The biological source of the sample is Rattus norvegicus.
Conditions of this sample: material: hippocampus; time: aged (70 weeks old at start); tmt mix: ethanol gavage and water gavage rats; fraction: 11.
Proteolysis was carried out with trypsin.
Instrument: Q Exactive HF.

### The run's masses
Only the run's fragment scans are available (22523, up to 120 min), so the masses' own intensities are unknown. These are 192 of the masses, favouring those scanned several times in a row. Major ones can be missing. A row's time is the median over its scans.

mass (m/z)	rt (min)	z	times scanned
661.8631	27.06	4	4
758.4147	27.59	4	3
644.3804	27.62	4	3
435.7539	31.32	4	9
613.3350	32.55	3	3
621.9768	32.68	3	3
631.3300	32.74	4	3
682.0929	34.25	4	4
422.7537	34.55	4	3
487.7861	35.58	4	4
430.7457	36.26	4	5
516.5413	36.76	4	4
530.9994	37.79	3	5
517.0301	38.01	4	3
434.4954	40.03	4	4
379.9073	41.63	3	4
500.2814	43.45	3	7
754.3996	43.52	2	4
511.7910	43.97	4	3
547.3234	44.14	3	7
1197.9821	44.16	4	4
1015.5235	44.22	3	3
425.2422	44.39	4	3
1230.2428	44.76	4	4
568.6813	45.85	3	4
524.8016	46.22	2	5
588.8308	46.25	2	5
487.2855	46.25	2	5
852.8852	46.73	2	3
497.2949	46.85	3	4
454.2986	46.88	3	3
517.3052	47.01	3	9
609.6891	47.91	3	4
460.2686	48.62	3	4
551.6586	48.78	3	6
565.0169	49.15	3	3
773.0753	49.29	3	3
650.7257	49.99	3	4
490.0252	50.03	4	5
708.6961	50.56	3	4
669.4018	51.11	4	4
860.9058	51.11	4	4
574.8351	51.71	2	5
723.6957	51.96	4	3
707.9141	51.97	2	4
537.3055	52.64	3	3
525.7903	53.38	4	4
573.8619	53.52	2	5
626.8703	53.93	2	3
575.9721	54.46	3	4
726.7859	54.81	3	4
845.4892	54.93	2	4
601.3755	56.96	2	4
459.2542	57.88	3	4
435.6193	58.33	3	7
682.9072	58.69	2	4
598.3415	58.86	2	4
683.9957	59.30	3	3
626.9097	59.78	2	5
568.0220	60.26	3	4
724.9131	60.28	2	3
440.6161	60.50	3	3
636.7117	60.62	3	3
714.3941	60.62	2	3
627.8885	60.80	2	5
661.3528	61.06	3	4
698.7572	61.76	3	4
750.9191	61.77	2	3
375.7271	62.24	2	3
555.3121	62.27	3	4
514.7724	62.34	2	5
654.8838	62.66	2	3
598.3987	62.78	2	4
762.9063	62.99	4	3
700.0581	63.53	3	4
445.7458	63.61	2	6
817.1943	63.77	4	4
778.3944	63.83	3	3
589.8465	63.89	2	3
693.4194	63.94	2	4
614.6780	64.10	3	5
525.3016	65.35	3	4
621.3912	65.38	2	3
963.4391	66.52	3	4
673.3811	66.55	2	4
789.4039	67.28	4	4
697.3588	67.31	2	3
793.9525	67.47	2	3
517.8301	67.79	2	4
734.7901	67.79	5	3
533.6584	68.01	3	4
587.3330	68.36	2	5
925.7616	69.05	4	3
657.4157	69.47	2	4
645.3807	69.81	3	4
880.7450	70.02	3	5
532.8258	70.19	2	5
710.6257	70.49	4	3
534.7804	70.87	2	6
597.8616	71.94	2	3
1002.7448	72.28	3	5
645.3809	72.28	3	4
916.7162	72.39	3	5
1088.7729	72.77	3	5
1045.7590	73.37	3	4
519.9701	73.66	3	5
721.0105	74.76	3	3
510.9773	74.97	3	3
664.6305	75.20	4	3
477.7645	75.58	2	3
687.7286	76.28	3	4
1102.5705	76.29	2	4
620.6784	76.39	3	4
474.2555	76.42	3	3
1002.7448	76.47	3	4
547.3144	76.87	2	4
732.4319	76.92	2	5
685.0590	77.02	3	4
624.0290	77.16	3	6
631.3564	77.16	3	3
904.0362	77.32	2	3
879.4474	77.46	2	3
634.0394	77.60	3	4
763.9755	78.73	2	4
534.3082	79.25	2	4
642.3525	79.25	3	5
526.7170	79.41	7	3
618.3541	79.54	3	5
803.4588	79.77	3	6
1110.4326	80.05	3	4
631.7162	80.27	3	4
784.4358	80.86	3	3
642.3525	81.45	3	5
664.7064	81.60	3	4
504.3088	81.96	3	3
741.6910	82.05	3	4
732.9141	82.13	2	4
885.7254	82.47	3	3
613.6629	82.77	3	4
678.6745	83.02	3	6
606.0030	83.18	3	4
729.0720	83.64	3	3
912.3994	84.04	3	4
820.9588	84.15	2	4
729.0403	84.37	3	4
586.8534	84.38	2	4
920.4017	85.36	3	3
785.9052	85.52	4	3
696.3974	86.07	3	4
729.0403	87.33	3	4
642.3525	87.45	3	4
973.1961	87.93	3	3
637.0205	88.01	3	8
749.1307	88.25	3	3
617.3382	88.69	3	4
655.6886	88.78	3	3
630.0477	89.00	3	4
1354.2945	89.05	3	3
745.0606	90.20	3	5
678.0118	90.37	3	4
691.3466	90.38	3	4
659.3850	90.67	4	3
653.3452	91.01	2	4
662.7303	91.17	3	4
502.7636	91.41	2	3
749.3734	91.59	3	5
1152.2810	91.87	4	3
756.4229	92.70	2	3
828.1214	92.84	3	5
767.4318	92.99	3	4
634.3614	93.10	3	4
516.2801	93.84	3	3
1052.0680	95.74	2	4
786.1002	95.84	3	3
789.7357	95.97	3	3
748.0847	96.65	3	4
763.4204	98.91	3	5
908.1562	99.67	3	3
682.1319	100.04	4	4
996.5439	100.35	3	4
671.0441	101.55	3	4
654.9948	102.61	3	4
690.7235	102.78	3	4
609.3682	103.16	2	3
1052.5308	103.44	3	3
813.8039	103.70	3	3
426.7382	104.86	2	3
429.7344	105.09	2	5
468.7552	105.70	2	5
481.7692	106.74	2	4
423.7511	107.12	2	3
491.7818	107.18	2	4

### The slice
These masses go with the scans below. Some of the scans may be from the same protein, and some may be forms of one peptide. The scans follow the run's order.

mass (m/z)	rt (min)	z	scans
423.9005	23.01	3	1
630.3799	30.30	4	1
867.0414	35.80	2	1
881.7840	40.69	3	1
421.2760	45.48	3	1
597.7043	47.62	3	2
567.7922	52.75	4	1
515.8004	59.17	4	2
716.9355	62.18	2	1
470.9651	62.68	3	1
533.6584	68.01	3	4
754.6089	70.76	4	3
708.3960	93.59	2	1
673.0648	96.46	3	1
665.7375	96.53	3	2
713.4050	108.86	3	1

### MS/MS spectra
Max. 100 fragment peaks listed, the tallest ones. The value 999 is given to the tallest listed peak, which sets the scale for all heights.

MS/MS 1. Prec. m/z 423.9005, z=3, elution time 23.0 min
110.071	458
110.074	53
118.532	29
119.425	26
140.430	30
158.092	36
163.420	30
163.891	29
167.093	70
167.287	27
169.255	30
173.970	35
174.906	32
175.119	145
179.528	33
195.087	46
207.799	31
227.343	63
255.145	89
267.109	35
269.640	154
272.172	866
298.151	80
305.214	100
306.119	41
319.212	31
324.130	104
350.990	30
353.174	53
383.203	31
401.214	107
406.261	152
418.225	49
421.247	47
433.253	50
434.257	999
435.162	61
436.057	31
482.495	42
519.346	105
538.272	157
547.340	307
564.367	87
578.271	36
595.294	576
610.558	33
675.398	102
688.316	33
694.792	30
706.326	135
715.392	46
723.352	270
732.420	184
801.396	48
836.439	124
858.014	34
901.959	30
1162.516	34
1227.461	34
Possible identities:
#1 [TMTpro]-EIQGHEPR | very strong, 99%
Source protein: Spectrin beta chain, non-erythrocytic 2 (Sptbn2, Q9QWN8)
Fragment matches: [(110.071, "immonium H"), (158.092, "y1-NH3"), (167.093, "int. GH-CO"), (175.119, "y1"), (195.087, "int. GH"), (255.145, "y2-NH3"), (267.109, "int. HE"), (269.640, "y4++"), (272.172, "y2"), (298.151, "y5++"), (305.214, "tag ion"), (306.119, "int. GHE-H2O"), (324.130, "int. GHE"), (353.174, "y6-H2O++"), (383.203, "y3-H2O"), (401.214, "y3"), (406.261, "a1"), (418.225, "parent-NH3+++"), (434.257, "b1"), (519.346, "a2"), (538.272, "y4"), (547.340, "b2"), (578.271, "y5-NH3"), (595.294, "y5"), (675.398, "b3"), (706.326, "y6-NH3"), (715.392, "b4-NH3"), (723.352, "y6"), (732.420, "b4"), (836.439, "y7")]

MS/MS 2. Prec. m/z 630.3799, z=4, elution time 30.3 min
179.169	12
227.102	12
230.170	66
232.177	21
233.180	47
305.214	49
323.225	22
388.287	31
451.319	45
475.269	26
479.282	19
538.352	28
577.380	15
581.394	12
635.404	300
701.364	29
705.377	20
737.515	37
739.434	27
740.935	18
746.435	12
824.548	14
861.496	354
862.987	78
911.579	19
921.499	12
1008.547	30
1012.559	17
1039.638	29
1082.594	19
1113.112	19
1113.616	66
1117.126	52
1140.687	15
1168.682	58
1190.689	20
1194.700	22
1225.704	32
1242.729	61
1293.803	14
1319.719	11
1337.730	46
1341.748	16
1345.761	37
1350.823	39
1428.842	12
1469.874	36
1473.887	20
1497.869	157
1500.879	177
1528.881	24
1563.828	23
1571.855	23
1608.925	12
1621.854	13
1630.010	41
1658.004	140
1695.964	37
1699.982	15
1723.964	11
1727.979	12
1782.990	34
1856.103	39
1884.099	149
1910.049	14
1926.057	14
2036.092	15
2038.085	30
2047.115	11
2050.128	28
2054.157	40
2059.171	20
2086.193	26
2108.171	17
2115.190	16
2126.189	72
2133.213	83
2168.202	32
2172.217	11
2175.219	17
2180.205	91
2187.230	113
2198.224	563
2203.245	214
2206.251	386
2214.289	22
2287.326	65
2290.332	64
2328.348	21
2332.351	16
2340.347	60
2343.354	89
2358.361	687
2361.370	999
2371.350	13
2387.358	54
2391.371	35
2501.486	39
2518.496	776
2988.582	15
Possible identities:
#1 [TMTpro]-K[TMTpro]SSQEGK[TMTpro]PEPSK[TMTpro] | very strong, 99%
Source protein: Succinate dehydrogenase assembly factor 4, mitochondrial (Sdhaf4, A6JJB3)
Fragment matches: [(305.214, "tag ion"), (451.319, "y1"), (538.352, "y2"), (635.404, "y3"), (737.515, "b1"), (746.435, "y4-H2O"), (824.548, "b2"), (861.496, "y5"), (911.579, "b3"), (1039.638, "b4"), (1140.687, "a5"), (1168.682, "b5"), (1225.704, "b6"), (1293.803, "y6"), (1350.823, "y7"), (1630.010, "a7"), (1658.004, "b7"), (1856.103, "a9"), (1884.099, "b9"), (2518.496, "parent")]

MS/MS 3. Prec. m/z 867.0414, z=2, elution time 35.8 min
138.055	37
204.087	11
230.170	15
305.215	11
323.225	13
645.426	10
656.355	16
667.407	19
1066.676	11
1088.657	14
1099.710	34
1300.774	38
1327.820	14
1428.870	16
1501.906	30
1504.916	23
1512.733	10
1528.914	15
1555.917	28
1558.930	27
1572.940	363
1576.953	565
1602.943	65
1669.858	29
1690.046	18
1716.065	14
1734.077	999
Possible identities:
#1 [TMTpro]-TVEK[TMTpro]PPK[TMTpro] plus a sodium ion in place of a proton (+21.982 Da), site not determined | weak, 40%
Source protein: Spectrin beta chain, non-erythrocytic 2 (Sptbn2, Q9QWN8), if the peptide is right
Fragment matches: [(305.215, "tag ion"), (645.426, "y3"), (656.355, "b3"), (1088.657, "b4"), (1327.820, "y6")]

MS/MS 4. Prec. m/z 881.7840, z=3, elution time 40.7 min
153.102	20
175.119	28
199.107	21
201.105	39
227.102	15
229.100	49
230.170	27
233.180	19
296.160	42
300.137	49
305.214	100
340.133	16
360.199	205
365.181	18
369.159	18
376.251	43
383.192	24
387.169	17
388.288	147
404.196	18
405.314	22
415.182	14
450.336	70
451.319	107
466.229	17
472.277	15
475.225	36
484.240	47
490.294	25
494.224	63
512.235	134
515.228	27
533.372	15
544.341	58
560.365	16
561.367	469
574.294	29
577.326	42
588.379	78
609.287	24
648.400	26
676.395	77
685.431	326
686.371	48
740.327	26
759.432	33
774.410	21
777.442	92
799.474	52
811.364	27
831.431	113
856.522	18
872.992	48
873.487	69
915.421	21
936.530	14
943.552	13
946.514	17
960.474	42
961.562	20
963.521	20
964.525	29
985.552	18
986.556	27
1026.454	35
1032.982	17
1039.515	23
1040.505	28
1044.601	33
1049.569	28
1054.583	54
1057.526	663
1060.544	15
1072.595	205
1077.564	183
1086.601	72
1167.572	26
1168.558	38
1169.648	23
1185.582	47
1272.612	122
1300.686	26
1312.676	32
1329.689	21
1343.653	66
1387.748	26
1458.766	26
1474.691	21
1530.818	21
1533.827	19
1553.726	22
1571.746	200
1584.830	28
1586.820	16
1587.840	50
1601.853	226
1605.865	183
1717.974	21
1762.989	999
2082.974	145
Possible identities:
#1 K[TMTpro]QPPTSEPMASQPEGSLVDGQR | very strong, 98%
Source protein: Spectrin beta chain, non-erythrocytic 2 (Sptbn2, Q9QWN8)
Fragment matches: [(175.119, "y1"), (199.107, "int. PT"), (201.105, "int. PM-CO"), (227.102, "int. EP"), (229.100, "int. PM"), (296.160, "int. PPT"), (300.137, "int. PMA"), (305.214, "tag ion"), (360.199, "y3"), (383.192, "int. PPTS"), (387.169, "int. PMAS"), (405.314, "a1"), (415.182, "int. PTSE"), (472.277, "b6++"), (475.225, "y4"), (484.240, "int. PEGSL"), (512.235, "int. PPTSE"), (515.228, "int. PMASQ"), (533.372, "a2"), (544.341, "b2-NH3"), (561.367, "b2"), (574.294, "y5"), (609.287, "int. PPTSEP"), (686.371, "b10++"), (774.410, "y7"), (831.431, "y8"), (856.522, "b5"), (943.552, "b6"), (960.474, "y9"), (1032.982, "y20-H2O++"), (1039.515, "y10-H2O"), (1040.505, "y10-NH3"), (1044.601, "a7"), (1054.583, "b7-H2O"), (1057.526, "y10"), (1072.595, "b7"), (1167.572, "y11-H2O"), (1168.558, "y11-NH3"), (1169.648, "b8"), (1185.582, "y11"), (1272.612, "y12"), (1300.686, "b9"), (1343.653, "y13"), (1458.766, "b11"), (1474.691, "y14"), (1553.726, "y15-H2O"), (1571.746, "y15"), (1586.820, "b12"), (2082.974, "y20")]

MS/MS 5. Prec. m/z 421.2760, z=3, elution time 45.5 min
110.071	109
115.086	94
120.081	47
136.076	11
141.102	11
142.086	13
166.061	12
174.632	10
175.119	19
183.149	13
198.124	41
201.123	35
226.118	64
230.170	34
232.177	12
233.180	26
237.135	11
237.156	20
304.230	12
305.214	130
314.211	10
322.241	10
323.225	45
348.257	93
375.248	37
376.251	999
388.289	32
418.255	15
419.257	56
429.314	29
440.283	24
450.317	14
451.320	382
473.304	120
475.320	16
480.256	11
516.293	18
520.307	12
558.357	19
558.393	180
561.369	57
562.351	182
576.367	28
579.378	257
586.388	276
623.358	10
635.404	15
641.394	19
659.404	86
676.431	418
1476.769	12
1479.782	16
Possible identities:
#1 [TMTpro]-APLPGAK[TMTpro] | very strong, 99%
Source protein: Golgi associated kinase 1A (Gask1a, A0ABK0LG90)
Fragment matches: [(226.118, "int. PGA"), (305.214, "tag ion"), (348.257, "a1"), (376.251, "b1"), (451.320, "y1"), (473.304, "b2"), (558.393, "a3"), (561.369, "y3-H2O"), (562.351, "y3-NH3"), (579.378, "y3"), (586.388, "b3"), (659.404, "y4-NH3"), (676.431, "y4")]

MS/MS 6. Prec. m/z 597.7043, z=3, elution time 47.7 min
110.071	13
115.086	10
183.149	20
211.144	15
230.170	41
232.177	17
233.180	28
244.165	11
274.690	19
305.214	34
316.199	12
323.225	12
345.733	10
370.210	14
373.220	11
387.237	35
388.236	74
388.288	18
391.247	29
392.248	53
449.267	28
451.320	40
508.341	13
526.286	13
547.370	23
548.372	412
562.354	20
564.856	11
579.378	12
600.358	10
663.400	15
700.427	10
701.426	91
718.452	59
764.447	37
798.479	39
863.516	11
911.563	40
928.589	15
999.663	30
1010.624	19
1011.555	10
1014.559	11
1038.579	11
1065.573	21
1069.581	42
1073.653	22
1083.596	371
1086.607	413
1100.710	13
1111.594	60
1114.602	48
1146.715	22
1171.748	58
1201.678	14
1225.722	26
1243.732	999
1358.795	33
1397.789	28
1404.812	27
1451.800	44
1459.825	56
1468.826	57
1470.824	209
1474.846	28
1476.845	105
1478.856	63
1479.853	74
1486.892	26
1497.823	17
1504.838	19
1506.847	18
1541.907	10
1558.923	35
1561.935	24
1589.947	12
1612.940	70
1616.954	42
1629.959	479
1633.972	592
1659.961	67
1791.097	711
Possible identities:
#1 [TMTpro]-SGIRPLVTDPK[TMTpro] | very strong, 99%
Source protein: Glycerol-3-phosphate dehydrogenase, mitochondrial (Gpd2, P35571)
Fragment matches: [(274.690, "y2++"), (305.214, "tag ion"), (392.248, "b1"), (449.267, "b2"), (451.320, "y1"), (526.286, "int. PLVTD"), (548.372, "y2"), (562.354, "b3"), (564.856, "b8++"), (663.400, "y3"), (700.427, "y10++"), (701.426, "b4-NH3"), (718.452, "b4"), (764.447, "y4"), (798.479, "b5-NH3"), (863.516, "y5"), (911.563, "b6-NH3"), (928.589, "b6"), (1010.624, "b7-NH3"), (1073.653, "y7"), (1225.722, "b9-H2O"), (1243.732, "b9"), (1791.097, "parent")]

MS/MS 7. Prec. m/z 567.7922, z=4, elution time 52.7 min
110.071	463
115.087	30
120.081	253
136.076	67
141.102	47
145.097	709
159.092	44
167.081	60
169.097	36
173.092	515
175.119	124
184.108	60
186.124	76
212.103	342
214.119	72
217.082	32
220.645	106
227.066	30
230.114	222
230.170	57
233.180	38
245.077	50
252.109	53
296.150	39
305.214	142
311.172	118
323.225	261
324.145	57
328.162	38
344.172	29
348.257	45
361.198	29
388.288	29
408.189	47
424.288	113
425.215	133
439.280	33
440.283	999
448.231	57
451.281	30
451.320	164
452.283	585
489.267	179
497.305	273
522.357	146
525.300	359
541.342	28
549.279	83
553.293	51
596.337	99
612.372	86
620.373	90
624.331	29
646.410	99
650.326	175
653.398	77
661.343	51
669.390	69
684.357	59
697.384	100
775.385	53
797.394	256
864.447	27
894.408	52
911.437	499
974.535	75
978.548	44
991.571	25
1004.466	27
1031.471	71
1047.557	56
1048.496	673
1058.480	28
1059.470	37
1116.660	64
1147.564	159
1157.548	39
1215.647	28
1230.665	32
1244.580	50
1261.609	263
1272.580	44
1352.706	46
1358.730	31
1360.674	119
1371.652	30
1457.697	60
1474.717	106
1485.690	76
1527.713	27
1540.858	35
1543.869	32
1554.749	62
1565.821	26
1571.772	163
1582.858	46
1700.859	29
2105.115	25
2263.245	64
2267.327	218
Possible identities:
#1 [TMTpro]-TAGYPNVNVHNFTTSWR | very strong, 99%
Source protein: Spectrin beta chain, non-erythrocytic 2 (Sptbn2, Q9QWN8)
Fragment matches: [(110.071, "immonium H"), (120.081, "immonium F"), (136.076, "immonium Y"), (159.092, "immonium W"), (175.119, "y1"), (305.214, "tag ion"), (311.172, "int. PNV"), (328.162, "int. NVN"), (344.172, "y2-NH3"), (361.198, "y2"), (425.215, "int. PNVN"), (448.231, "y3"), (549.279, "y4"), (650.326, "y5"), (661.343, "int. PNVNVH"), (669.390, "a4"), (697.384, "b4"), (797.394, "y6"), (894.408, "y7-NH3"), (911.437, "y7"), (1031.471, "y8-NH3"), (1048.496, "y8"), (1147.564, "y9"), (1244.580, "y10-NH3"), (1261.609, "y10"), (1360.674, "y11"), (1457.697, "y12-NH3"), (1474.717, "y12"), (1554.749, "y13-NH3"), (1571.772, "y13")]

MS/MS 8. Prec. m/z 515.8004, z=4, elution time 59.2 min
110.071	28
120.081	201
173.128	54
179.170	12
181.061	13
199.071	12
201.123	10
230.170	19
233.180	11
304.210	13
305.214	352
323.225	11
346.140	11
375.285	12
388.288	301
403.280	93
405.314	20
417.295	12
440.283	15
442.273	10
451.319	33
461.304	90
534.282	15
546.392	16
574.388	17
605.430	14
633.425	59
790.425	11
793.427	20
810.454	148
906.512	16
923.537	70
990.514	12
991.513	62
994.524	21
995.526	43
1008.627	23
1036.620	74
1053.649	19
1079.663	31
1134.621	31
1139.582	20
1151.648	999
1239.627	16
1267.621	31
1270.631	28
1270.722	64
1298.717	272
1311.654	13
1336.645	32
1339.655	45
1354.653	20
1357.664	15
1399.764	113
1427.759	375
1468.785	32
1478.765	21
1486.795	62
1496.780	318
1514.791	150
Possible identities: unassigned

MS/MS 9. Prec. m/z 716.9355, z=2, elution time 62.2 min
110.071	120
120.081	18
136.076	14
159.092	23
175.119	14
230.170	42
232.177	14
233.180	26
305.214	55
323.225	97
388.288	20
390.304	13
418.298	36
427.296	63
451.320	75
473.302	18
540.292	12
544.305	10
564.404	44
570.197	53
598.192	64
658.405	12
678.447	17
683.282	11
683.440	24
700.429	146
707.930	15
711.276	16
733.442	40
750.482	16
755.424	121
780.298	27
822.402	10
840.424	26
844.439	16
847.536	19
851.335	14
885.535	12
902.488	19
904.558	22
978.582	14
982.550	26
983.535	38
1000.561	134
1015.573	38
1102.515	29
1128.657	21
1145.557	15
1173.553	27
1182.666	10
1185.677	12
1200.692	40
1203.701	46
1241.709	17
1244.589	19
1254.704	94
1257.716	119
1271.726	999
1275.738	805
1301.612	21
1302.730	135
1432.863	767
Possible identities:
#1 [TMTpro]-LISDINK[TMTpro] with a sodium ion in place of a proton (+21.982 Da) (unlocalised) | weak, 40%
Source protein: Spectrin beta chain, non-erythrocytic 2 (Sptbn2, Q9QWN8), if the peptide is right
Fragment matches: [(305.214, "tag ion"), (390.304, "a1"), (418.298, "b1"), (451.320, "y1"), (678.447, "y3"), (707.930, "parent-H2O++"), (755.424, "b4"), (902.488, "y5"), (982.550, "b6"), (1015.573, "y6"), (1432.863, "parent")]

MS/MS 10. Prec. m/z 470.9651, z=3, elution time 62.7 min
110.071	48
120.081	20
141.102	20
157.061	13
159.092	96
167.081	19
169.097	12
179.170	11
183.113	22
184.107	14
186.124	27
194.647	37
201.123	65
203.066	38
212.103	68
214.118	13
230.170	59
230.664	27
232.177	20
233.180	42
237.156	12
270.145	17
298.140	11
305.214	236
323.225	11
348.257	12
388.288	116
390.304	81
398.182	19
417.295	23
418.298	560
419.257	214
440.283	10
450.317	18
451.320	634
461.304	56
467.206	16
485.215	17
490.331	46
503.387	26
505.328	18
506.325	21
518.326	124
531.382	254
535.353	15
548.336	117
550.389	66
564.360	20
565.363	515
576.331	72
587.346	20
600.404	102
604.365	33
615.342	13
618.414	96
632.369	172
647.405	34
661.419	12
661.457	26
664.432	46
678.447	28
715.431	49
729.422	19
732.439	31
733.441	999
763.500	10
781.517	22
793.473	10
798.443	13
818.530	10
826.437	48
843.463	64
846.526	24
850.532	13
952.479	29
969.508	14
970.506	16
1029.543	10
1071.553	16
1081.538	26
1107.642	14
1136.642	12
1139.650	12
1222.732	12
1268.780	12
Possible identities:
#1 [TMTpro]-LISDINK[TMTpro] | very strong, 99%
Source protein: Spectrin beta chain, non-erythrocytic 2 (Sptbn2, Q9QWN8)
Fragment matches: [(183.113, "int. IS-H2O"), (201.123, "int. IS"), (203.066, "int. SD"), (305.214, "tag ion"), (390.304, "a1"), (418.298, "b1"), (451.320, "y1"), (503.387, "a2"), (531.382, "b2"), (548.336, "y2-NH3"), (565.363, "y2"), (600.404, "b3-H2O"), (618.414, "b3"), (661.419, "y3-NH3"), (678.447, "y3"), (715.431, "b4-H2O"), (733.441, "b4"), (793.473, "y4"), (818.530, "a5"), (846.526, "b5")]

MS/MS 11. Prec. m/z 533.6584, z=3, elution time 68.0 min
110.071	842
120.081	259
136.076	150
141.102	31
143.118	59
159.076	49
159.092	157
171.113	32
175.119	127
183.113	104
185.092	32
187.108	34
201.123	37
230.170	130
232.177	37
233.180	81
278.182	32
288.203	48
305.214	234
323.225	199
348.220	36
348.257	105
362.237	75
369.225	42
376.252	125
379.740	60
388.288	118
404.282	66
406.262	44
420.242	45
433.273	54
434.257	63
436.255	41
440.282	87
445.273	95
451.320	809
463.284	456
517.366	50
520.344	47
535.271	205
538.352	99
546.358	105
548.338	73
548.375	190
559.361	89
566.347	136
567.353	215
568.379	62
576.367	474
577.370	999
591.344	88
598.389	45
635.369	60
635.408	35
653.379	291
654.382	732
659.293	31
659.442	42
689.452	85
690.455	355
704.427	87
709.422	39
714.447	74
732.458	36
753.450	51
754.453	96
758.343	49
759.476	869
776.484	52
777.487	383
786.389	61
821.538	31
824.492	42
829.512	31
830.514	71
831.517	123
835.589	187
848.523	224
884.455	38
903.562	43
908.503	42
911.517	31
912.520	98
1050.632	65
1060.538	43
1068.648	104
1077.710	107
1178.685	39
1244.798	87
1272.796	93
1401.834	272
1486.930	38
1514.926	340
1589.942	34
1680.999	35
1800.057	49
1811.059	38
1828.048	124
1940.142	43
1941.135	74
Possible identities:
#1 [TMTpro]-ASLISAVSDK[TMTpro] | very strong, 99%
Source protein: Tumor susceptibility gene 101 protein (Tsg101, Q6IRE4)
Fragment matches: [(305.214, "tag ion"), (348.257, "a1"), (376.252, "b1"), (445.273, "b2-H2O"), (451.320, "y1"), (463.284, "b2"), (548.338, "y2-H2O"), (548.375, "a3"), (566.347, "y2"), (576.367, "b3"), (635.369, "y3-H2O"), (653.379, "y3"), (689.452, "b4"), (776.484, "b5"), (829.512, "b6-H2O")]

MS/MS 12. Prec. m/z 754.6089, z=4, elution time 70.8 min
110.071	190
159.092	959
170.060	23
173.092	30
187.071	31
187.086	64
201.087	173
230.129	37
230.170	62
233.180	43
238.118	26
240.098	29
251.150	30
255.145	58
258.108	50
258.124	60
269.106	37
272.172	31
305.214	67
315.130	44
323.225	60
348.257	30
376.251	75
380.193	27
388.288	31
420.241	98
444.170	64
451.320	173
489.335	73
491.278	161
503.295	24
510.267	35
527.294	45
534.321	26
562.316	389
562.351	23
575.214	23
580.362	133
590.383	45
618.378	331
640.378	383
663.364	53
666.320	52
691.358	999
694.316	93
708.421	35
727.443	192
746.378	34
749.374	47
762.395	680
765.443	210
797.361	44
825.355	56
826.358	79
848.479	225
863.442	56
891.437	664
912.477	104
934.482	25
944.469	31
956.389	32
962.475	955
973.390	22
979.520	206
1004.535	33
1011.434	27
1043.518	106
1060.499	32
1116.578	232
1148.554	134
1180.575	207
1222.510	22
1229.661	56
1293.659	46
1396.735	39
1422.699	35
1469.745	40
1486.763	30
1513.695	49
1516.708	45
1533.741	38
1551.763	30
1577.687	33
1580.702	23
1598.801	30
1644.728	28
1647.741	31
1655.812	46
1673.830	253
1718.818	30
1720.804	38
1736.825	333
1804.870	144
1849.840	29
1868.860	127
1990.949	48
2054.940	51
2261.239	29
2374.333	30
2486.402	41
Possible identities:
#1 [TMTpro]-DAAEAEAWMGEQELHMM[Oxidation]GQEK[TMTpro] | very strong, 98%
Source protein: Spectrin beta chain, non-erythrocytic 2 (Sptbn2, Q9QWN8)
Fragment matches: [(110.071, "immonium H"), (159.092, "immonium W"), (173.092, "int. AE-CO"), (187.071, "int. GE"), (201.087, "int. AE"), (230.129, "int. AW-CO"), (240.098, "int. EQ-H2O"), (251.150, "int. LH"), (258.108, "int. EQ"), (258.124, "int. AW"), (269.106, "int. HM"), (305.214, "tag ion"), (315.130, "int. GEQ"), (380.193, "int. ELH"), (420.241, "b1"), (444.170, "int. GEQE"), (451.320, "y1"), (491.278, "b2"), (534.321, "a3"), (562.316, "b3"), (562.351, "y2-H2O"), (580.362, "y2"), (663.364, "a4"), (691.358, "b4"), (708.421, "y3"), (762.395, "b5"), (765.443, "y4"), (848.479, "y5-CH4SO"), (863.442, "a6"), (891.437, "b6"), (912.477, "y5"), (934.482, "a7"), (944.469, "b7-H2O"), (962.475, "b7"), (979.520, "y6-CH4SO"), (1043.518, "y6"), (1116.578, "y7-CH4SO"), (1148.554, "b8"), (1180.575, "y7"), (1229.661, "y8-CH4SO"), (1293.659, "y8"), (1422.699, "y9"), (1486.763, "y10-CH4SO"), (1533.741, "y10-NH3"), (1718.818, "y12-H2O"), (1736.825, "y12"), (1849.840, "y13-H2O")]

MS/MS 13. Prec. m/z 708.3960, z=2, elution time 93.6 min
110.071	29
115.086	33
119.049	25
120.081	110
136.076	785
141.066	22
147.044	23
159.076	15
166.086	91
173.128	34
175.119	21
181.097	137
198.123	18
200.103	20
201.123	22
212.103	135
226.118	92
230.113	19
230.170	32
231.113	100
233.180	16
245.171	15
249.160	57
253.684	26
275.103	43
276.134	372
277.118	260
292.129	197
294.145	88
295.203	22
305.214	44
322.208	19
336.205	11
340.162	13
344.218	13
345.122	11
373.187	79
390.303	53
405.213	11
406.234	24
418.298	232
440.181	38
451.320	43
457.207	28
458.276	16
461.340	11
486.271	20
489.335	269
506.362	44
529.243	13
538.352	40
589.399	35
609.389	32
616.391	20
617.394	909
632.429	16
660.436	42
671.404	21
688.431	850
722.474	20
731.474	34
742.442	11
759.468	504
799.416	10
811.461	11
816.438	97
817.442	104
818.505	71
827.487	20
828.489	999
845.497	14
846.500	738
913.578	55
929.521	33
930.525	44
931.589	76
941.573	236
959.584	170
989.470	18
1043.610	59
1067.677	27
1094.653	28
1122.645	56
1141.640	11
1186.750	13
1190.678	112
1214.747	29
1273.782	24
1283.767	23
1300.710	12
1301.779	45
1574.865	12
Possible identities:
#1 [TMTpro]-LAQAASLYQF | very strong, 99%
Source protein: Spectrin beta chain, non-erythrocytic 2 (Sptbn2, Q9QWN8)
Fragment matches: [(120.081, "immonium F"), (136.076, "immonium Y"), (141.066, "int. AS-H2O"), (159.076, "int. AS"), (166.086, "y1"), (173.128, "int. SL-CO"), (200.103, "int. AQ"), (201.123, "int. SL"), (212.103, "int. AAS-H2O"), (230.113, "int. AAS"), (276.134, "y2-H2O"), (277.118, "y2-NH3"), (292.129, "int. YQ"), (294.145, "y2"), (305.214, "tag ion"), (390.303, "a1"), (405.213, "int. LYQ"), (418.298, "b1"), (440.181, "y3-NH3"), (457.207, "y3"), (461.340, "a2"), (489.335, "b2"), (589.399, "a3"), (617.394, "b3"), (660.436, "a4"), (671.404, "b4-NH3"), (688.431, "b4"), (731.474, "a5"), (742.442, "b5-NH3"), (759.468, "b5"), (818.505, "a6"), (828.489, "b6-H2O"), (846.500, "b6"), (931.589, "a7"), (941.573, "b7-H2O"), (959.584, "b7"), (1094.653, "a8"), (1122.645, "b8")]

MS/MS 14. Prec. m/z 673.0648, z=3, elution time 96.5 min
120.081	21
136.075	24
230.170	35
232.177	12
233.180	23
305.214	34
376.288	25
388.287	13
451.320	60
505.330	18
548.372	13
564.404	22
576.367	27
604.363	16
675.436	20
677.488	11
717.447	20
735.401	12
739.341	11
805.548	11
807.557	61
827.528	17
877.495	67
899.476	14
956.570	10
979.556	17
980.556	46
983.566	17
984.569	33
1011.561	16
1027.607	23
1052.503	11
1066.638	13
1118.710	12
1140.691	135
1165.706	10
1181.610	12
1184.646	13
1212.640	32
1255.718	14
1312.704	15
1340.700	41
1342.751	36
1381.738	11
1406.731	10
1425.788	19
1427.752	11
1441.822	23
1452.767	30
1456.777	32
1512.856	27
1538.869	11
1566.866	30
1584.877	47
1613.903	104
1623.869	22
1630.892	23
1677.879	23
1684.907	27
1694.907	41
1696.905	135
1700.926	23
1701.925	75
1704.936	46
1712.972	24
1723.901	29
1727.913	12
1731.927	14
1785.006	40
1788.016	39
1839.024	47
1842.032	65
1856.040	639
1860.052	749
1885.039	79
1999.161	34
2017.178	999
Possible identities:
#1 [TMTpro]-VTAVSDIAEQLLK[TMTpro] + a sodium ion in place of a proton (+21.982 Da) (site open) | strong, 90%
Source protein: Spectrin beta chain, non-erythrocytic 2 (Sptbn2, Q9QWN8)
Fragment matches: [(305.214, "tag ion"), (376.288, "a1"), (451.320, "y1"), (505.330, "b2"), (548.372, "a3"), (564.404, "y2"), (576.367, "b3"), (675.436, "b4"), (677.488, "y3"), (805.548, "y4"), (877.495, "b6"), (956.570, "y5"), (1027.607, "y6"), (1140.691, "y7"), (1184.646, "a9"), (1212.640, "b9"), (1255.718, "y8"), (1312.704, "a10"), (1340.700, "b10"), (1342.751, "y9"), (1441.822, "y10"), (1512.856, "y11"), (1538.869, "a12"), (1566.866, "b12"), (1613.903, "y12"), (2017.178, "parent")]

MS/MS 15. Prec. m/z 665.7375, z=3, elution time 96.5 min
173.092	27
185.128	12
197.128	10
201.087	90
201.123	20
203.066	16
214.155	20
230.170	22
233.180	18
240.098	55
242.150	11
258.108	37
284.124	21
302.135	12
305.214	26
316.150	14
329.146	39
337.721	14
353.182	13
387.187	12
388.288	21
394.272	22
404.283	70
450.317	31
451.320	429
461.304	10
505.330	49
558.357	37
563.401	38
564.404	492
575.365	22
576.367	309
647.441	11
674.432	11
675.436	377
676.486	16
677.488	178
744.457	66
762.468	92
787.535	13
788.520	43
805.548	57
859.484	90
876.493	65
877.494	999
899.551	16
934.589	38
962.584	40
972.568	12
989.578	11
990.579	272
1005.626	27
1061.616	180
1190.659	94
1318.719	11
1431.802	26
Relative to scan 14, this peptide measures about 21.98 Da lighter. Recurring here: scan 14's b2, b3, b4, b6, y1, y2, y3 and y4. Shifted by that mass: that scan's b9 to 1190.659, b10 to 1318.719, y5 to 934.589, y6 to 1005.626.
Possible identities:
#1 [TMTpro]-VTAVSDIAEQLLK[TMTpro] | very strong, 99%
Source protein: Spectrin beta chain, non-erythrocytic 2 (Sptbn2, Q9QWN8)
Fragment matches: [(173.092, "int. TA"), (185.128, "int. IA"), (201.087, "int. AE"), (203.066, "int. SD"), (214.155, "int. QL-CO"), (240.098, "int. EQ-H2O"), (242.150, "int. QL"), (258.108, "int. EQ"), (284.124, "int. VSD-H2O"), (302.135, "int. VSD"), (305.214, "tag ion"), (316.150, "int. SDI"), (329.146, "int. AEQ"), (387.187, "int. SDIA"), (404.283, "b1"), (451.320, "y1"), (505.330, "b2"), (558.357, "b3-H2O"), (564.404, "y2"), (576.367, "b3"), (647.441, "a4"), (675.436, "b4"), (677.488, "y3"), (744.457, "b5-H2O"), (762.468, "b5"), (787.535, "y4-H2O"), (788.520, "y4-NH3"), (805.548, "y4"), (859.484, "b6-H2O"), (877.494, "b6"), (934.589, "y5"), (962.584, "a7"), (972.568, "b7-H2O"), (990.579, "b7"), (1005.626, "y6"), (1061.616, "b8"), (1190.659, "b9"), (1318.719, "b10"), (1431.802, "b11")]

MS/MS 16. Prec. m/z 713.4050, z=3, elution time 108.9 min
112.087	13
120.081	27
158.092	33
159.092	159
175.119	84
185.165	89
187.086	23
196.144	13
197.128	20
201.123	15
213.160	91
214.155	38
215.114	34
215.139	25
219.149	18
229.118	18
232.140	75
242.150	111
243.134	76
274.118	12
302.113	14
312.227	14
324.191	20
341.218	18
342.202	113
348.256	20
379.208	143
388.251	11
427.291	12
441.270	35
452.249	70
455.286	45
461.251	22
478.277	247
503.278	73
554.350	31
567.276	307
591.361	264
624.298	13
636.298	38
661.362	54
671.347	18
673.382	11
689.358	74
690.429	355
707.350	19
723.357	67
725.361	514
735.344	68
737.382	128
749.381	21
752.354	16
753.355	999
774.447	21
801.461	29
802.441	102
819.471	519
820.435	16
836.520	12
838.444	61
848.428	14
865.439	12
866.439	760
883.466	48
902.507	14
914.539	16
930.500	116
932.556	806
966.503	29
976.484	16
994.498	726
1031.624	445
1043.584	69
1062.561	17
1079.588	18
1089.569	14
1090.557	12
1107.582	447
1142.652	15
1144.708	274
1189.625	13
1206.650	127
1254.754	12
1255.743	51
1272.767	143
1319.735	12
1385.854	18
Possible identities:
#1 [TMTpro]-M[Oxidation]DWLQLVLEVLVFGR | very strong, 99%
Source protein: Spectrin beta chain, non-erythrocytic 2 (Sptbn2, Q9QWN8)
Fragment matches: [(112.087, "immonium R-NH3"), (120.081, "immonium F"), (158.092, "y1-NH3"), (159.092, "immonium W"), (175.119, "y1"), (185.165, "int. LV-CO"), (201.123, "int. EV-CO"), (213.160, "int. LV"), (214.155, "int. LQ-CO"), (215.114, "y2-NH3"), (215.139, "int. LE-CO"), (229.118, "int. EV"), (232.140, "y2"), (242.150, "int. LQ"), (243.134, "int. LE"), (274.118, "int. DW-CO"), (302.113, "int. DW"), (312.227, "int. VLV"), (324.191, "int. VLE-H2O"), (341.218, "int. QLV"), (342.202, "int. VLE"), (379.208, "y3"), (441.270, "int. VLEV"), (452.249, "b1"), (455.286, "int. LVLE"), (461.251, "y4-NH3"), (478.277, "y4"), (503.278, "b2-CH4SO"), (567.276, "b2"), (591.361, "y5"), (689.358, "b3-CH4SO"), (690.429, "y6"), (725.361, "a3"), (735.344, "b3-H2O"), (753.355, "b3"), (801.461, "y7-H2O"), (802.441, "y7-NH3"), (819.471, "y7"), (838.444, "a4"), (848.428, "b4-H2O"), (866.439, "b4"), (914.539, "y8-H2O"), (930.500, "b5-CH4SO"), (932.556, "y8"), (966.503, "a5"), (976.484, "b5-H2O"), (994.498, "b5"), (1031.624, "y9"), (1043.584, "b6-CH4SO"), (1079.588, "a6"), (1089.569, "b6-H2O"), (1090.557, "b6-NH3"), (1107.582, "b6"), (1142.652, "b7-CH4SO"), (1144.708, "y10"), (1189.625, "b7-NH3"), (1206.650, "b7"), (1254.754, "y11-H2O"), (1255.743, "y11-NH3"), (1272.767, "y11"), (1319.735, "b8"), (1385.854, "y12")]

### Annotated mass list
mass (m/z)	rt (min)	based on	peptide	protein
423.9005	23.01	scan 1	[TMTpro]-EIQGHEPR	Sptbn2
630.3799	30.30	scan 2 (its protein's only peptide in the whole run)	[TMTpro]-K[TMTpro]SSQEGK[TMTpro]PEPSK[TMTpro]	Sdhaf4 (rests on one peptide)
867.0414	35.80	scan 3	[TMTpro]-TVEK[TMTpro]PPK[TMTpro] plus a sodium ion in place of a proton (+21.982 Da), site not determined (only a guess)	Sptbn2, if the peptide is right
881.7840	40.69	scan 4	K[TMTpro]QPPTSEPMASQPEGSLVDGQR	Sptbn2
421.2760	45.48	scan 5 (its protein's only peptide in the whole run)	[TMTpro]-APLPGAK[TMTpro]	Gask1a (rests on one peptide)
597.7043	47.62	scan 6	[TMTpro]-SGIRPLVTDPK[TMTpro]	Gpd2
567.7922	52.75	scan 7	[TMTpro]-TAGYPNVNVHNFTTSWR	Sptbn2
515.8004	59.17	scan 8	no label	-
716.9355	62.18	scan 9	[TMTpro]-LISDINK[TMTpro] with a sodium ion in place of a proton (+21.982 Da); the site is not settled (only a guess)	Sptbn2, if the peptide is right
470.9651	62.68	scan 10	[TMTpro]-LISDINK[TMTpro]	Sptbn2
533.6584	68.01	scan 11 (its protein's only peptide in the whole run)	[TMTpro]-ASLISAVSDK[TMTpro]	Tsg101 (rests on one peptide)
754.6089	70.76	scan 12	[TMTpro]-DAAEAEAWMGEQELHMM[Oxidation]GQEK[TMTpro]	Sptbn2
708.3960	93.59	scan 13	[TMTpro]-LAQAASLYQF	Sptbn2
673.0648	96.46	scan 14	[TMTpro]-VTAVSDIAEQLLK[TMTpro] with a sodium ion in place of a proton (+21.982 Da); the site is not settled	Sptbn2
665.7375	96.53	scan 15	[TMTpro]-VTAVSDIAEQLLK[TMTpro]	Sptbn2
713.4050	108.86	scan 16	[TMTpro]-M[Oxidation]DWLQLVLEVLVFGR	Sptbn2

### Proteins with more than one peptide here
- Scans 1, 4, 7, 10, 12, 13, 14, 15 and 16: 8 peptides of Spectrin beta chain, non-erythrocytic 2 (Sptbn2, Q9QWN8). These scans cover residues 190-206, 391-397, 743-752, 908-920, 1536-1543, 1596-1616, 2006-2020 and 2096-2117 of its 2388 residues. Scans 3 and 9 may belong here too.